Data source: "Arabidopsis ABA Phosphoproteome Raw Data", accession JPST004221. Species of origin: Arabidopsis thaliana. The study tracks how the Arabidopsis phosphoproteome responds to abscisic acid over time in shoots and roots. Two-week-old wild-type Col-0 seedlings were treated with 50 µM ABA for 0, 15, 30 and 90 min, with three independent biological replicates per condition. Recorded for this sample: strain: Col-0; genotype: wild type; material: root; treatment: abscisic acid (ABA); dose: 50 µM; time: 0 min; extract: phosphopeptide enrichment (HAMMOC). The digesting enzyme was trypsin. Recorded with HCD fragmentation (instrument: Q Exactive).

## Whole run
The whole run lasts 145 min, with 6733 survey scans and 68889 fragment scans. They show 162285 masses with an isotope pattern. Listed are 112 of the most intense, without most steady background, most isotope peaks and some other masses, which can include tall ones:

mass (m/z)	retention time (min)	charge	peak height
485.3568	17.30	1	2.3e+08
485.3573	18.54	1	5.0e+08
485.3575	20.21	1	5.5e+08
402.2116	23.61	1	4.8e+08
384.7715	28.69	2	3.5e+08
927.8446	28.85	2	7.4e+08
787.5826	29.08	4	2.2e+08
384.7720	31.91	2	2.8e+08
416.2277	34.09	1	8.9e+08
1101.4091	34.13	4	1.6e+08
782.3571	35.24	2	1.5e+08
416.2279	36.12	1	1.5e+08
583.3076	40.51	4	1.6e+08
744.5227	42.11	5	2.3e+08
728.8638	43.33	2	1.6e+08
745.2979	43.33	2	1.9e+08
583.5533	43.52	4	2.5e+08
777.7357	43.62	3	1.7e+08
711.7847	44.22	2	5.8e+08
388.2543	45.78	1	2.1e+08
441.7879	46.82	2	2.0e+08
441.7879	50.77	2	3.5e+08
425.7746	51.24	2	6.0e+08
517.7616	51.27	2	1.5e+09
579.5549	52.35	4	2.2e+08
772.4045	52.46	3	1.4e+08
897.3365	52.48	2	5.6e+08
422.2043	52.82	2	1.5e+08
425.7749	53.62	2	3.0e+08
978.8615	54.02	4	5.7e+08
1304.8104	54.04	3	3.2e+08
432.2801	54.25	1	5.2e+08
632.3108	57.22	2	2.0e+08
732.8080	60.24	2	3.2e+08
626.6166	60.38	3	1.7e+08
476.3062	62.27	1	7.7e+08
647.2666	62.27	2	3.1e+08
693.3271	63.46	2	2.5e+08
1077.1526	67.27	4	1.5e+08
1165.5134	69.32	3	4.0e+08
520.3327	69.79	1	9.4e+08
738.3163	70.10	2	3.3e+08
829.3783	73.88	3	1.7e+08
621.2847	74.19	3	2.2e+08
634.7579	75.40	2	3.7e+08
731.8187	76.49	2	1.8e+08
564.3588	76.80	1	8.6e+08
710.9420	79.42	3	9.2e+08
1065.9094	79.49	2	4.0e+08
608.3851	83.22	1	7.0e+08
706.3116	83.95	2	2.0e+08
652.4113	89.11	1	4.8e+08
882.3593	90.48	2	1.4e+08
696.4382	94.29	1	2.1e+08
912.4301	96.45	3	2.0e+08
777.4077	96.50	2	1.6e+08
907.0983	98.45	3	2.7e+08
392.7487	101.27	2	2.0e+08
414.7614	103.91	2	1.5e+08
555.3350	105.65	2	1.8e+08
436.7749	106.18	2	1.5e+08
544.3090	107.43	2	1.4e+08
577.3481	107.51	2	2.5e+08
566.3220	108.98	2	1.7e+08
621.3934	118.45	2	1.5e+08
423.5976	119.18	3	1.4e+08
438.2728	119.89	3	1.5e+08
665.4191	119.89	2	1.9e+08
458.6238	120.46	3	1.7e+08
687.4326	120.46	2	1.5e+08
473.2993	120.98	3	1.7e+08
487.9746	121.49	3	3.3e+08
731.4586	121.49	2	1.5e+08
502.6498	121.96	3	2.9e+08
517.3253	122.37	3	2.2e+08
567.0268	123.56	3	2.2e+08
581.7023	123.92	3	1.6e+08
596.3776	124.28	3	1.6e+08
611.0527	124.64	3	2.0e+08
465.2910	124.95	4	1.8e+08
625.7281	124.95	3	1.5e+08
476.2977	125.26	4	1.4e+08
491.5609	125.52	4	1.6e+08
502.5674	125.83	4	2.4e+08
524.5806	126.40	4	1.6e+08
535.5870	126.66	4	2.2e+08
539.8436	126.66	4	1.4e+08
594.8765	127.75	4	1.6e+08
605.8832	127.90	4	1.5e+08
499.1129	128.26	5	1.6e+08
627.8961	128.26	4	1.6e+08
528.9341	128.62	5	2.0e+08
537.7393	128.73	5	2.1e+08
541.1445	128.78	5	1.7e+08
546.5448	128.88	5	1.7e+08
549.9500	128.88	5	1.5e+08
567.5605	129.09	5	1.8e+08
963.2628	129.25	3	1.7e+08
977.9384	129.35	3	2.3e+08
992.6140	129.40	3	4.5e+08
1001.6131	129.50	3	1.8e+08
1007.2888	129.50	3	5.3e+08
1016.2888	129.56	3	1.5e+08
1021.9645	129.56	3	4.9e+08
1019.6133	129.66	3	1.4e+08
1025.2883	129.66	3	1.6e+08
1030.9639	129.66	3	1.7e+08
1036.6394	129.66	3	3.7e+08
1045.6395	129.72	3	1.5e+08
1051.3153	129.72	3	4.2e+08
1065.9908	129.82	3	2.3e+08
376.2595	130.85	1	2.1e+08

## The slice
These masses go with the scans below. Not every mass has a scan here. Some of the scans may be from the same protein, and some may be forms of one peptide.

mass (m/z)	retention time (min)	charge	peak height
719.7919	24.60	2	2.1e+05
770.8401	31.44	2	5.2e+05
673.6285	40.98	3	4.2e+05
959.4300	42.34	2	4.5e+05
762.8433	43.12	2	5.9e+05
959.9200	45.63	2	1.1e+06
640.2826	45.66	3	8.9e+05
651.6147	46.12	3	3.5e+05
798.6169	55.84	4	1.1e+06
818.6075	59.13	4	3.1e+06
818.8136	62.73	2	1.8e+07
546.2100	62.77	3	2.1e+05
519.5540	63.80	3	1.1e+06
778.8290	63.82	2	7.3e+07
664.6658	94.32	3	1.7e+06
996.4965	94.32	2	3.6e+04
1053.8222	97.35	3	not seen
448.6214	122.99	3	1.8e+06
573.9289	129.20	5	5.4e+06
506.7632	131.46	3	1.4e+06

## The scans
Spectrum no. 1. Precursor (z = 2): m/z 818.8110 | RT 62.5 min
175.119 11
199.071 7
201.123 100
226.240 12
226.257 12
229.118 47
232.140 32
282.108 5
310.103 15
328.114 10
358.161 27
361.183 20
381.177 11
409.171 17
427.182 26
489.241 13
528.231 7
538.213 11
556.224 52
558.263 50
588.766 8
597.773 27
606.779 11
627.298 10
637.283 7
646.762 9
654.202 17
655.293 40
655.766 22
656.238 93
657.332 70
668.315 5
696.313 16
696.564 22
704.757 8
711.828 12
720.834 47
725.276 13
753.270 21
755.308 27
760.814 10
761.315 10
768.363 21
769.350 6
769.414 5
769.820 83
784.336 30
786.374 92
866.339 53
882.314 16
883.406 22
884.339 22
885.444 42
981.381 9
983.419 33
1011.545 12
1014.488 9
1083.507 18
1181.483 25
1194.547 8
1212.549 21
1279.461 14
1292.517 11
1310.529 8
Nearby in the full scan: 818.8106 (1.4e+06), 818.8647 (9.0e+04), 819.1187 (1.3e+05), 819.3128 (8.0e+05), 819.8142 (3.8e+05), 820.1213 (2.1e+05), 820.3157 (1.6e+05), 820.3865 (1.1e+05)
Call: DIES[Phospho]EVEVS[Phospho]QEGR, 0.99
From: Acyl-CoA-binding domain-containing protein 4 (ACBP4, Q9MA55)
Peaks accounted for: 175.119 is y(1), 201.123 is a(2), 229.118 is b(2), 232.140 is y(2), 358.161 is b(3), 361.183 is y(3), 427.182 is b(4)-98, 489.241 is y(4), 556.224 is b(5)-98, 558.263 is y(5)-98, 654.202 is b(5), 655.293 is b(6)-98, 655.766 is y(11)-98(2+), 656.238 is y(5), 657.332 is y(6)-98, 704.757 is y(11)(2+), 725.276 is a(6), 753.270 is b(6), 755.308 is y(6), 769.820 is prec-98(2+), 784.336 is b(7)-98, 786.374 is y(7)-98, 866.339 is y(7)-18, 882.314 is b(7), 883.406 is b(8)-98, 885.444 is y(8)-98, 981.381 is b(8), 983.419 is y(8), 1014.488 is y(9)-98, 1181.483 is y(10)-98, 1279.461 is y(10), 1310.529 is y(11)-98

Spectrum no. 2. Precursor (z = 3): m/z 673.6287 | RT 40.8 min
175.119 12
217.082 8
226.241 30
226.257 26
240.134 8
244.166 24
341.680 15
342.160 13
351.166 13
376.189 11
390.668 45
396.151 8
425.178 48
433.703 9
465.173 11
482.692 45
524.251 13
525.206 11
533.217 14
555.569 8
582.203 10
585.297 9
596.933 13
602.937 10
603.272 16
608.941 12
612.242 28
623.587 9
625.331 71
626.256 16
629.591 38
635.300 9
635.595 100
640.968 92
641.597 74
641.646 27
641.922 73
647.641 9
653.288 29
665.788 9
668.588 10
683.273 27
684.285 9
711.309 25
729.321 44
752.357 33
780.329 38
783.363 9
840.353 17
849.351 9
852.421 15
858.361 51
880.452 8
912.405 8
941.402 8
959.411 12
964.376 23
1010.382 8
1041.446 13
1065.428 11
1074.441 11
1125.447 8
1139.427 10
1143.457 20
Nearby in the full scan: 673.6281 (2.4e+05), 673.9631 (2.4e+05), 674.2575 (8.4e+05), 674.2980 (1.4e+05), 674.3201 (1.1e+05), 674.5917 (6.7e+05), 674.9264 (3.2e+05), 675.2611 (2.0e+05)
Call: VRVS[Phospho]DEDEEKVEGYER, 0.99
From: Probable protein S-acyltransferase 4 (PAT04, Q9M1K5)
Peaks accounted for: 175.119 is y(1), 524.251 is y(4), 640.968 is prec-98(3+), 653.288 is y(5), 752.357 is y(6), 783.363 is b(7)-98, 849.351 is b(14)-18(2+), 858.361 is b(14)(2+), 880.452 is y(7), 912.405 is b(8)-98, 1010.382 is b(8), 1041.446 is b(9)-98, 1139.427 is b(9)

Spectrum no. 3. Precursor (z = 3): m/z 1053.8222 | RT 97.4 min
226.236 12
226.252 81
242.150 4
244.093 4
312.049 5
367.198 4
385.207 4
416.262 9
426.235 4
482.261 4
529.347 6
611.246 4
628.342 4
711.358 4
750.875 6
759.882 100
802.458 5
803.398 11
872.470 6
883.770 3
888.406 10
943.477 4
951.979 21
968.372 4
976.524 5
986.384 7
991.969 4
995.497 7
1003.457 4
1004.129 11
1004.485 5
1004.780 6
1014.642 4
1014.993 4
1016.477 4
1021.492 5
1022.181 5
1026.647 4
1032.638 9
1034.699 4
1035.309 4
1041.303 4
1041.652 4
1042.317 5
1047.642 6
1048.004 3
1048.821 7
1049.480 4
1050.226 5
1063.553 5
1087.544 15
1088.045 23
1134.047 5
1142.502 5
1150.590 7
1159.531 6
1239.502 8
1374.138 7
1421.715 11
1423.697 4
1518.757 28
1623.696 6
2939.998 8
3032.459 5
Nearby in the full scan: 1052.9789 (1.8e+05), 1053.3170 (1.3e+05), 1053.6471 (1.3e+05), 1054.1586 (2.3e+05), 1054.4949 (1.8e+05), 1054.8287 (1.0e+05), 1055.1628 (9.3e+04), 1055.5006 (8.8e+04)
Call: IQTTS[Phospho]SSSNPSSPLSSPPSSSSSSSWIQIR, 0.35; IQT[Phospho]TSSSSNPSSPLSSPPSSSSSSSWIQIR, 0.20; IQTT[Phospho]SSSSNPSSPLSSPPSSSSSSSWIQIR, 0.15; IQTTSSS[Phospho]SNPSSPLSSPPSSSSSSSWIQIR, 0.10
From: GTPase activating-like protein (T1G12.5, Q9SG14), if the peptide is right
Peaks accounted for under the best match: 242.150 is b(2), 385.207 is SSPL internal, 416.262 is y(3), 426.235 is b(4)-18, 482.261 is PSSPL internal, 529.347 is y(4), 611.246 is b(5), 711.358 is y(13)(2+), 750.875 is y(14)-18(2+), 759.882 is y(14)(2+), 802.458 is y(6), 803.398 is y(15)(2+), 872.470 is y(7)-17, 888.406 is b(9)-98, 943.477 is y(18)-17(2+), 951.979 is y(18)(2+), 968.372 is b(9)-18, 976.524 is y(8), 986.384 is b(9), 995.497 is y(19)(2+), 1063.553 is y(9), 1087.544 is y(21)(2+), 1088.045 is y(21)(2+)+i, 1150.590 is y(10), 1159.531 is b(12)-98, 1239.502 is b(12)-18, 1421.715 is y(13), 1518.757 is y(14), 1623.696 is b(16)-18

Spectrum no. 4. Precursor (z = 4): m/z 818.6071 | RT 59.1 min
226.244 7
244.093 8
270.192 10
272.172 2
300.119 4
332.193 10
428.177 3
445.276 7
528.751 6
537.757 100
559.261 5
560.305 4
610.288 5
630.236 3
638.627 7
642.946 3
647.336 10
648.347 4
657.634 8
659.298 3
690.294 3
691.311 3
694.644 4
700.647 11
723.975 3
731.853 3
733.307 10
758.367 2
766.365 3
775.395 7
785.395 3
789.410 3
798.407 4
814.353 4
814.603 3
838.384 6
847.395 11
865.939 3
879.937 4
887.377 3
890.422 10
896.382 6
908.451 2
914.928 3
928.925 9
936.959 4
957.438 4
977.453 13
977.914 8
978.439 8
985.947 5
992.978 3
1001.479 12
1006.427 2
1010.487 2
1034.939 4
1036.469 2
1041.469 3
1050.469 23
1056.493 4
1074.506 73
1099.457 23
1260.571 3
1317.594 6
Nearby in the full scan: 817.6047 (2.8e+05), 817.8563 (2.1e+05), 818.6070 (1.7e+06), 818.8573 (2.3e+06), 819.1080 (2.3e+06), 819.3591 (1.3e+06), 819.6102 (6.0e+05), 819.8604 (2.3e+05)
Call: RLPSQHHLS[Phospho]GSLS[Phospho]SSGYGGEPSDQSDIGGAK, 0.20; RLPSQHHLSGS[Phospho]LS[Phospho]SSGYGGEPSDQSDIGGAK, 0.20; RLPS[Phospho]QHHLSGSLS[Phospho]SSGYGGEPSDQSDIGGAK, 0.15; RLPSQHHLS[Phospho]GS[Phospho]LSSSGYGGEPSDQSDIGGAK, 0.05
From: hypothetical protein (AT9943_LOCUS21549, A0A7G2FKV2), if the peptide is right
Peaks accounted for under the best match: 244.093 is DQ internal, 270.192 is b(2), 300.119 is PSD internal, 332.193 is y(4), 428.177 is PSDQ internal, 445.276 is y(5), 528.751 is y(11)-18(2+), 537.757 is y(11)(2+), 560.305 is y(6), 630.236 is PSDQSD internal, 647.336 is y(7), 648.347 is b(12)-98(2+), 659.298 is y(14)(2+), 690.294 is b(19)(3+), 731.853 is b(13)-98(2+), 733.307 is b(20)(3+), 758.367 is y(8)-17, 775.395 is y(8), 814.353 is prec-17(4+), 814.603 is prec-17(4+)+i, 847.395 is b(16)-98(2+), 887.377 is b(16)-18(2+), 890.422 is y(9), 896.382 is b(16)(2+), 928.925 is b(17)-98(2+), 957.438 is b(18)-98(2+), 977.453 is y(10), 977.914 is b(17)(2+), 985.947 is b(19)-98(2+), 1006.427 is b(18)(2+), 1034.939 is b(19)(2+), 1050.469 is b(20)-98(2+), 1056.493 is y(11)-18, 1074.506 is y(11), 1099.457 is b(20)(2+), 1260.571 is y(13), 1317.594 is y(14)

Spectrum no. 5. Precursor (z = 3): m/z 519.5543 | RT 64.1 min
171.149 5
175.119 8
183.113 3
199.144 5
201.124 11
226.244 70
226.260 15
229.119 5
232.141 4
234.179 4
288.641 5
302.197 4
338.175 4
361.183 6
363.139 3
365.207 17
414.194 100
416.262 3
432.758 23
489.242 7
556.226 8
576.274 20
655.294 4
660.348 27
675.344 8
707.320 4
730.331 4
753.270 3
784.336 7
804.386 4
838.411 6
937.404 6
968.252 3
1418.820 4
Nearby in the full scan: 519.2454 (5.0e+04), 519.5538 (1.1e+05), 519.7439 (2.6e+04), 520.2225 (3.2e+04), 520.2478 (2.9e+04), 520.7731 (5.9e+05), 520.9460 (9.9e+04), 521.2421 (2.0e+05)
Compared with scan 1, the neutral mass is about 79.97 Da lighter. The peaks in common include scan 1's b(2), b(6), y(1), y(2), y(3) and y(4). Moved by the same mass: scan 1's y(5) to 576.274, y(6) to 675.344.
Call: DIES[Phospho]EVEVSQEGR, 0.99
From: Acyl-CoA-binding domain-containing protein 4 (ACBP4, Q9MA55)
Peaks accounted for: 175.119 is y(1), 201.124 is a(2), 229.119 is b(2), 232.141 is y(2), 288.641 is y(5)(2+), 338.175 is y(6)(2+), 361.183 is y(3), 489.242 is y(4), 556.226 is b(5)-98, 576.274 is y(5), 655.294 is b(6)-98, 675.344 is y(6), 753.270 is b(6), 784.336 is b(7)-98, 804.386 is y(7)

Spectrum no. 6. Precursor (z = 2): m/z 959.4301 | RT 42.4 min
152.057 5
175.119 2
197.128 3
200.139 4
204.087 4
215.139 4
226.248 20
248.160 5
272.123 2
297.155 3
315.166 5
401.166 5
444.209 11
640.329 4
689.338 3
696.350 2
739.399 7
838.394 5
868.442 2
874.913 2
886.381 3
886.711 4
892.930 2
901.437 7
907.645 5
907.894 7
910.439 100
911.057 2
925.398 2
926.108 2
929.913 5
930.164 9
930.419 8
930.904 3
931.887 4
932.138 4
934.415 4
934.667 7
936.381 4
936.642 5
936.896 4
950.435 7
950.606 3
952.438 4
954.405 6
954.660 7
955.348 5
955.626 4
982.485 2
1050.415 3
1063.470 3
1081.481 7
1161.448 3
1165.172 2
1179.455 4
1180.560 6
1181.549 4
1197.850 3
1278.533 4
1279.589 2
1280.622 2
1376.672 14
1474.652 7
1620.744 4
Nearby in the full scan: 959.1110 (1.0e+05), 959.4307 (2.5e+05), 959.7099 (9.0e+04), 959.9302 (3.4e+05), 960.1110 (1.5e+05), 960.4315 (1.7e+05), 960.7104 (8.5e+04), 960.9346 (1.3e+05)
Call: AKDEPVVENGS[Phospho]TFSETK, 0.55; AKDEPVVENGST[Phospho]FSETK, 0.35; AKDEPVVENGSTFS[Phospho]ETK, 0.05
From: Acyl-CoA-binding domain-containing protein 4 (ACBP4, Q9MA55)
Peaks accounted for under the best match: 197.128 is PV internal, 200.139 is b(2), 248.160 is y(2), 297.155 is b(3)-18, 315.166 is b(3), 444.209 is b(4), 640.329 is b(6), 739.399 is b(7), 838.394 is y(8)-98, 868.442 is b(8), 874.913 is y(16)-98(2+), 886.381 is b(16)(2+), 910.439 is prec-98(2+), 936.381 is y(8), 952.438 is y(9)-98, 982.485 is b(9), 1050.415 is y(9), 1081.481 is y(10)-98, 1161.448 is y(10)-18, 1179.455 is y(10), 1180.560 is y(11)-98, 1278.533 is y(11), 1376.672 is y(13)-98, 1474.652 is y(13), 1620.744 is y(15)-98

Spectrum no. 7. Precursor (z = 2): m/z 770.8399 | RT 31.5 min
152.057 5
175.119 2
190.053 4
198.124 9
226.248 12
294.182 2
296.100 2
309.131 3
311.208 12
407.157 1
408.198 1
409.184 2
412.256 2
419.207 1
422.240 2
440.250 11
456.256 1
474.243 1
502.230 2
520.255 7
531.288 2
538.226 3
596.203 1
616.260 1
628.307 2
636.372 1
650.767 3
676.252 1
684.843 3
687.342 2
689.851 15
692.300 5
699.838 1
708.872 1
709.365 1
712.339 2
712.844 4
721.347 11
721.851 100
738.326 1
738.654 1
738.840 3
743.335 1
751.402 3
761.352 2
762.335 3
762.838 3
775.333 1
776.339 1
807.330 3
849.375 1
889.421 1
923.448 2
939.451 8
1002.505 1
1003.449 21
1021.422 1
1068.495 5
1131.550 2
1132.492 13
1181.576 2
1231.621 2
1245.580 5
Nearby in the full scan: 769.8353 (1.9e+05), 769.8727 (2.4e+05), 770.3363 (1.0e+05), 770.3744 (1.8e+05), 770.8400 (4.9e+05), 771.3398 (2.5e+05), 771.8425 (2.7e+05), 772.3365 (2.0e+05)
Call: S[Phospho]KIEPVDGDTPM[Oxidation]R, 0.99
From: Phospholipase D zeta 1 (PLDZETA1, Q9LRZ5)
Peaks accounted for: 175.119 is y(1), 198.124 is b(2)-98, 296.100 is b(2), 311.208 is b(3)-98, 409.184 is b(3), 419.207 is y(3), 440.250 is b(4)-98, 456.256 is y(4)-64, 502.230 is y(9)(2+), 520.255 is y(4), 538.226 is b(4), 628.307 is y(6)-64, 636.372 is b(6)-98, 687.342 is y(12)(2+), 692.300 is y(6), 721.851 is prec-98(2+), 738.840 is prec-64(2+), 743.335 is y(7)-64, 751.402 is b(7)-98, 807.330 is y(7), 849.375 is b(7), 923.448 is b(9)-98, 939.451 is y(9)-64, 1003.449 is y(9), 1021.422 is b(9), 1068.495 is y(10)-64, 1132.492 is y(10), 1181.576 is y(11)-64, 1245.580 is y(11)

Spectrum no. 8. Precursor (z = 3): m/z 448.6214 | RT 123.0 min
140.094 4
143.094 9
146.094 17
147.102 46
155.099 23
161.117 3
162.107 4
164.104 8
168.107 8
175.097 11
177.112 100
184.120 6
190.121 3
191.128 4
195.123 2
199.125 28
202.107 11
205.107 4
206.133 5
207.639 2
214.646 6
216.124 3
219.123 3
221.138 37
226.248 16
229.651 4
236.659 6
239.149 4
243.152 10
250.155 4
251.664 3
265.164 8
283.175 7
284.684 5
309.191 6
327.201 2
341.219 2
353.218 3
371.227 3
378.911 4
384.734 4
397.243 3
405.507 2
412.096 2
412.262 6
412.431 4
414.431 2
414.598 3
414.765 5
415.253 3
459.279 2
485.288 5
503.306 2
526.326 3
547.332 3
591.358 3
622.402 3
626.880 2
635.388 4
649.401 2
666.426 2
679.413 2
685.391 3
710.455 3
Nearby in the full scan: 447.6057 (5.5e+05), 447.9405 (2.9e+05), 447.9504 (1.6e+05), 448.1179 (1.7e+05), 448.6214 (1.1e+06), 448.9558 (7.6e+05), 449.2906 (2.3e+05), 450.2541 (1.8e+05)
Call: unassigned

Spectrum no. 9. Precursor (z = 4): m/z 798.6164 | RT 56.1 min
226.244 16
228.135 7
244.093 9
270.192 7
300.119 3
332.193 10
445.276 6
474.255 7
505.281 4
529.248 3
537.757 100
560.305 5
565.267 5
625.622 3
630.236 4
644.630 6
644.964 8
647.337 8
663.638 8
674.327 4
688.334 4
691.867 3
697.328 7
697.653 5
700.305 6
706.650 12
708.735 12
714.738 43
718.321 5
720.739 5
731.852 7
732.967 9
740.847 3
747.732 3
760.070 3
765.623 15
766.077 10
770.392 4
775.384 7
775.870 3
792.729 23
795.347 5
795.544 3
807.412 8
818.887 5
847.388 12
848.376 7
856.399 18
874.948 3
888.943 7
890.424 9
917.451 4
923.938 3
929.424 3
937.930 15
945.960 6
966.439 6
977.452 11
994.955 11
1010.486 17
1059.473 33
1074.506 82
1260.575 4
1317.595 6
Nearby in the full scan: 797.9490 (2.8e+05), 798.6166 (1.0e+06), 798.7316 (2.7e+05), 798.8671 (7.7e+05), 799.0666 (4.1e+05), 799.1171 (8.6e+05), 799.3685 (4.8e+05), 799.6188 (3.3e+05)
Call: RLPSQHHLSGS[Phospho]LSSSGYGGEPSDQSDIGGAK, 0.35; RLPSQHHLS[Phospho]GSLSSSGYGGEPSDQSDIGGAK, 0.30; RLPS[Phospho]QHHLSGSLSSSGYGGEPSDQSDIGGAK, 0.15; RLPSQHHLSGSLS[Phospho]SSGYGGEPSDQSDIGGAK, 0.15
From: hypothetical protein (AT9943_LOCUS21549, A0A7G2FKV2)
Peaks accounted for under the best match: 228.135 is IGG internal, 244.093 is DQ internal, 270.192 is b(2), 300.119 is PSD internal, 332.193 is y(4), 445.276 is y(5), 529.248 is y(11)-17(2+), 537.757 is y(11)(2+), 560.305 is y(6), 625.622 is b(17)(3+), 630.236 is PSDQSD internal, 644.630 is b(18)(3+), 644.964 is b(18)(3+)+i, 647.337 is y(7), 663.638 is b(19)(3+), 688.334 is b(12)-18(2+), 691.867 is b(13)-98(2+), 706.650 is b(20)(3+), 731.852 is b(13)-18(2+), 807.412 is b(16)-98(2+), 818.887 is b(15)-18(2+), 847.388 is b(16)-18(2+), 856.399 is b(16)(2+), 888.943 is b(17)-98(2+), 890.424 is y(9), 917.451 is b(18)-98(2+), 929.424 is b(17)-17(2+), 937.930 is b(17)(2+), 945.960 is b(19)-98(2+), 966.439 is b(18)(2+), 977.452 is y(10), 994.955 is b(19)(2+), 1010.486 is b(20)-98(2+), 1059.473 is b(20)(2+), 1074.506 is y(11), 1260.575 is y(13), 1317.595 is y(14)

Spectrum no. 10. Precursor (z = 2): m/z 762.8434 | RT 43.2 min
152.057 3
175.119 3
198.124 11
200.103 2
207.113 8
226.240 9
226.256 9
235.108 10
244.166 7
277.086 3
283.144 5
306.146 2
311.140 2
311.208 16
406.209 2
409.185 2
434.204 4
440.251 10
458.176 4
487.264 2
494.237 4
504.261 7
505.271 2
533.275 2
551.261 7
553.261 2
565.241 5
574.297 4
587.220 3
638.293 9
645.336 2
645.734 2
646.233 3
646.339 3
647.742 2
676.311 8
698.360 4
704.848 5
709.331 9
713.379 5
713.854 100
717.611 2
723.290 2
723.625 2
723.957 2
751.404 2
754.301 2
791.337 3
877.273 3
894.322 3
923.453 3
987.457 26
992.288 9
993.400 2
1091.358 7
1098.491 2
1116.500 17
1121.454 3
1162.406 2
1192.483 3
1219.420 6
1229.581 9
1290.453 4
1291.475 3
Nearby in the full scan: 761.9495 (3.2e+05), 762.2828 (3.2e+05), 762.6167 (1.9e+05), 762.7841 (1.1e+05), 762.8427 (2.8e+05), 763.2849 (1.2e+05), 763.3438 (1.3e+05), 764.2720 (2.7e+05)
Compared with scan 7, the neutral mass is about 15.99 Da lighter. Shared peaks include scan 7's b(3) and y(1). Moved by the same mass, divided by the ion's charge: scan 7's y(4) to 504.261, y(6) to 676.311, y(7) to 791.337, y(9) to 987.457, y(9)(2+) to 494.237.
Call: S[Phospho]KIEPVDGDTPMR, 0.99
From: Phospholipase D zeta 1 (PLDZETA1, Q9LRZ5)
Peaks accounted for: 175.119 is y(1), 198.124 is b(2)-98, 311.208 is b(3)-98, 409.185 is b(3), 440.251 is b(4)-98, 494.237 is y(9)(2+), 504.261 is y(4), 676.311 is y(6), 713.854 is prec-98(2+), 751.404 is b(7)-98, 791.337 is y(7), 923.453 is b(9)-98, 987.457 is y(9), 1098.491 is y(10)-18, 1116.500 is y(10), 1229.581 is y(11)

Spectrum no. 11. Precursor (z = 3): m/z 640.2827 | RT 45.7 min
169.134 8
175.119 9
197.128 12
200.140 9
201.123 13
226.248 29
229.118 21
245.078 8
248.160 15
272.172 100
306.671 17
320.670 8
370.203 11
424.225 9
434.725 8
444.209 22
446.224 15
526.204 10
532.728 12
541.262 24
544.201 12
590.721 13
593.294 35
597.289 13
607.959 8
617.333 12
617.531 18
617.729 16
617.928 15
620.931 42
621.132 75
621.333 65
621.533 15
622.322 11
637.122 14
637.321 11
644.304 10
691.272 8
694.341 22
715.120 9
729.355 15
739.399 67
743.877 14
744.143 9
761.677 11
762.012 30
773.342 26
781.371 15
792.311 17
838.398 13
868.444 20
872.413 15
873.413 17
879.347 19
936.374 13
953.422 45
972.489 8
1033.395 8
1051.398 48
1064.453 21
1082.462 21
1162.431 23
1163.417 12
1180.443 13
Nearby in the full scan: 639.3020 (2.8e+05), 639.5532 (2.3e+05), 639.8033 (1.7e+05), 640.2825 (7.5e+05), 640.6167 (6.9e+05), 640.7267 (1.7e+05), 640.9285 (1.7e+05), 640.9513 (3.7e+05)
Call: AKDEPVVEN[Deamidated]GSTFS[Phospho]ETK, 0.90
From: Acyl-CoA-binding domain-containing protein 4 (ACBP4, Q9MA55)
Peaks accounted for: 169.134 is PV-28 internal, 197.128 is PV internal, 200.140 is b(2), 201.123 is VE-28 internal, 229.118 is VE internal, 245.078 is DE internal, 248.160 is y(2), 320.670 is b(6)(2+), 370.203 is b(7)(2+), 434.725 is b(8)(2+), 444.209 is b(4), 446.224 is y(4)-98, 526.204 is y(9)(2+), 541.262 is b(5), 544.201 is y(4), 590.721 is y(10)(2+), 593.294 is y(5)-98, 597.289 is PVVEN[Deamidated]G internal, 622.322 is b(6)-18, 691.272 is y(5), 694.341 is y(6)-98, 739.399 is b(7), 781.371 is y(7)-98, 792.311 is y(6), 838.398 is y(8)-98, 868.444 is b(8), 879.347 is y(7), 936.374 is y(8), 953.422 is y(9)-98, 1033.395 is y(9)-18, 1051.398 is y(9), 1082.462 is y(10)-98, 1162.431 is y(10)-18, 1163.417 is y(10)-17, 1180.443 is y(10)

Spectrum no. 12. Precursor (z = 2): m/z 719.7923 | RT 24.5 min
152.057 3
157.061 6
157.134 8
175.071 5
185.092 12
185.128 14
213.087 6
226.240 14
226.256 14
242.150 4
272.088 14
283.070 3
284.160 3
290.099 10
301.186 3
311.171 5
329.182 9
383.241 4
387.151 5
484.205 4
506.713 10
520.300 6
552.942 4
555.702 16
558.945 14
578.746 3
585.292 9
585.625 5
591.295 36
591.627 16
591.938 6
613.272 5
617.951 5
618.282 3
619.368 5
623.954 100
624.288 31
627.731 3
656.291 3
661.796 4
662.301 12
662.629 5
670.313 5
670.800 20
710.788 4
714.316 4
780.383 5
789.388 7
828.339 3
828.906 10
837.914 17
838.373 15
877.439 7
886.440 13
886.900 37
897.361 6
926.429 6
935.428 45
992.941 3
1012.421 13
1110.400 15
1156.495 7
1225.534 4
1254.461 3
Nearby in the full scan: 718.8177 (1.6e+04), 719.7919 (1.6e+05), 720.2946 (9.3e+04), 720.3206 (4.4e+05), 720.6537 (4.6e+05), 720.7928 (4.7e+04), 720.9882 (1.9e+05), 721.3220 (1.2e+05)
Call: LAGSPQEKDDDS[Phospho]P, 0.75
From: Acyl-CoA-binding domain-containing protein 4 (ACBP4, Q9MA55), if the peptide is right
Peaks accounted for: 157.134 is a(2), 185.092 is y(2)-98, 185.128 is b(2), 242.150 is b(3), 283.070 is y(2), 301.186 is a(4), 311.171 is b(4)-18, 329.182 is b(4), 506.713 is y(9)-98(2+), 555.702 is y(9)(2+), 578.746 is y(11)-98(2+), 613.272 is b(12)-98(2+), 627.731 is y(11)(2+), 670.800 is prec-98(2+), 710.788 is prec-18(2+), 1012.421 is y(9)-98, 1110.400 is y(9), 1225.534 is b(12)-98, 1254.461 is y(11)

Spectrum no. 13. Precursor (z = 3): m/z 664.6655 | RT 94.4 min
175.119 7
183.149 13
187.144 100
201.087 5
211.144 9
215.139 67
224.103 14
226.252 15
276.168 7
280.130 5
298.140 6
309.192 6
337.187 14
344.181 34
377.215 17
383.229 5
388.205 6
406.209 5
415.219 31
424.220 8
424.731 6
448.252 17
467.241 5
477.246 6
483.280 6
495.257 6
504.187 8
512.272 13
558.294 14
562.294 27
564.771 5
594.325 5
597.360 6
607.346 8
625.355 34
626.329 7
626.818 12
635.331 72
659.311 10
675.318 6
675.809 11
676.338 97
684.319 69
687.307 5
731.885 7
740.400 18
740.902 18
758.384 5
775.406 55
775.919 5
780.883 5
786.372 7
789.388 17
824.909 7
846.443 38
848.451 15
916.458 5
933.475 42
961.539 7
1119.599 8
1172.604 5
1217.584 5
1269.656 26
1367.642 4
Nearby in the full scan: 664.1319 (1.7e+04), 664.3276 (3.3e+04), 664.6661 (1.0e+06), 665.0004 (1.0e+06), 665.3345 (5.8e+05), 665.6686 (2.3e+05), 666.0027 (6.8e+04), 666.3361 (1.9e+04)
Call: TLEAPLPGS[Phospho]LSAVNNATTR, 0.99
From: Acyl-CoA-binding domain-containing protein 4 (ACBP4, Q9MA55)
Peaks accounted for: 175.119 is y(1), 183.149 is PL-28 internal, 187.144 is a(2), 201.087 is EA internal, 211.144 is PL internal, 215.139 is b(2), 276.168 is y(2), 280.130 is EAP-18 internal, 298.140 is EAP internal, 344.181 is b(3), 377.215 is y(3), 388.205 is y(7)(2+), 415.219 is b(4), 448.252 is y(4), 467.241 is y(9)(2+), 512.272 is b(5), 558.294 is y(11)-98(2+), 562.294 is y(5), 597.360 is a(6), 607.346 is b(6)-18, 625.355 is b(6), 635.331 is y(13)-98(2+), 659.311 is y(6)-17, 675.318 is y(13)-18(2+), 675.809 is y(13)-17(2+), 676.338 is y(6), 684.319 is y(13)(2+), 740.400 is y(15)-98(2+), 740.902 is y(15)-98(2+)+i, 758.384 is y(7)-17, 775.406 is y(7), 775.919 is y(16)-98(2+), 789.388 is y(15)(2+), 824.909 is y(16)(2+), 846.443 is y(8), 848.451 is b(9)-98, 933.475 is y(9), 961.539 is b(10)-98, 1119.599 is b(12)-98, 1172.604 is y(12)-98, 1217.584 is b(12), 1269.656 is y(13)-98, 1367.642 is y(13)

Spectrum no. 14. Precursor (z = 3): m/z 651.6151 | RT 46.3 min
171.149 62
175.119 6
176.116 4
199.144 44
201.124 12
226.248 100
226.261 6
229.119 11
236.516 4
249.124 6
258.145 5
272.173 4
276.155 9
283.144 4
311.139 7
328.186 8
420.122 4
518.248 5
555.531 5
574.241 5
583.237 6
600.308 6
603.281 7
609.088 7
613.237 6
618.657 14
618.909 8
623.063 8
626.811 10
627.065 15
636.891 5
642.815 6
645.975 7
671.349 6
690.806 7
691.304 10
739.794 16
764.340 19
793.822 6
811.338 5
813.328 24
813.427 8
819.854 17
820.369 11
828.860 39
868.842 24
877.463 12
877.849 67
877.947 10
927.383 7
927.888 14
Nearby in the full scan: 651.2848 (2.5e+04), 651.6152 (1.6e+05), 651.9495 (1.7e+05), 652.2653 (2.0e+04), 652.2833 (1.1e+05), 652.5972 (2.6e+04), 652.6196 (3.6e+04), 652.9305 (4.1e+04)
Call: VVEFSEENGYRS[Phospho]AEEK, 0.85
From: WEB family protein At3g02930, chloroplastic (At3g02930, Q9M8T5)
Peaks accounted for: 171.149 is a(2), 199.144 is b(2), 201.124 is VE-28 internal, 229.119 is VE internal, 258.145 is y(2)-18, 276.155 is y(2), 328.186 is b(3), 518.248 is y(9)-98(2+), 690.806 is y(12)-98(2+), 691.304 is y(12)-98(2+)+i, 739.794 is y(12)(2+), 764.340 is y(13)-98(2+), 813.328 is y(13)(2+), 820.369 is b(7), 828.860 is y(14)-98(2+), 868.842 is y(14)-18(2+), 877.849 is y(14)(2+), 927.383 is y(15)(2+), 927.888 is y(15)(2+)+i

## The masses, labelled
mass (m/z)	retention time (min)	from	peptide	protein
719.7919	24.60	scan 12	LAGSPQEKDDDS[Phospho]P (uncertain)	ACBP4, if the peptide is right
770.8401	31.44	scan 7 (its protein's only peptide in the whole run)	S[Phospho]KIEPVDGDTPM[Oxidation]R	PLDZETA1 (rests on one peptide)
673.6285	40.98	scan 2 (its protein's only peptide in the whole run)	VRVS[Phospho]DEDEEKVEGYER	PAT04 (rests on one peptide)
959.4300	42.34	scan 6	AKDEPVVENGS[Phospho]TFSETK (site uncertain)	ACBP4
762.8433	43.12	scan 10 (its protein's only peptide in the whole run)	S[Phospho]KIEPVDGDTPMR	PLDZETA1 (rests on one peptide)
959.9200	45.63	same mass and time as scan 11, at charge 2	AKDEPVVEN[Deamidated]GSTFS[Phospho]ETK	ACBP4
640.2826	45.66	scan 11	AKDEPVVEN[Deamidated]GSTFS[Phospho]ETK	ACBP4
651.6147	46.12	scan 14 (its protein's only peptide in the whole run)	VVEFSEENGYRS[Phospho]AEEK	At3g02930 (rests on one peptide)
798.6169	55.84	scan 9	RLPSQHHLSGS[Phospho]LSSSGYGGEPSDQSDIGGAK (site uncertain)	hypothetical protein (A0A7G2FKV2)
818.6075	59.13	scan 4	RLPSQHHLS[Phospho]GSLS[Phospho]SSGYGGEPSDQSDIGGAK (only a guess)	hypothetical protein (A0A7G2FKV2), if the peptide is right
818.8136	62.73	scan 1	DIES[Phospho]EVEVS[Phospho]QEGR	ACBP4
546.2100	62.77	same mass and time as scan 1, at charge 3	DIES[Phospho]EVEVS[Phospho]QEGR	ACBP4
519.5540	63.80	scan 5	DIES[Phospho]EVEVSQEGR	ACBP4
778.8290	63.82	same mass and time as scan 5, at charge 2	DIES[Phospho]EVEVSQEGR	ACBP4
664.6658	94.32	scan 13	TLEAPLPGS[Phospho]LSAVNNATTR	ACBP4
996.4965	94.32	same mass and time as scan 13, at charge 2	TLEAPLPGS[Phospho]LSAVNNATTR	ACBP4
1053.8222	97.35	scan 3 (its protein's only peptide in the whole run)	IQTTS[Phospho]SSSNPSSPLSSPPSSSSSSSWIQIR (only a guess)	T1G12.5, if the peptide is right (rests on one peptide)
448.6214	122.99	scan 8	not assigned	-
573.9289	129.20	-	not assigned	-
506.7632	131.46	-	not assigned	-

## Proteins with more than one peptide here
- Scans 1, 5, 6, 11 and 13: 3 peptides of Acyl-CoA-binding domain-containing protein 4 (ACBP4, Q9MA55). These scans cover residues 124-140 and 493-524 of its 668 residues. Scan 12 may belong here too.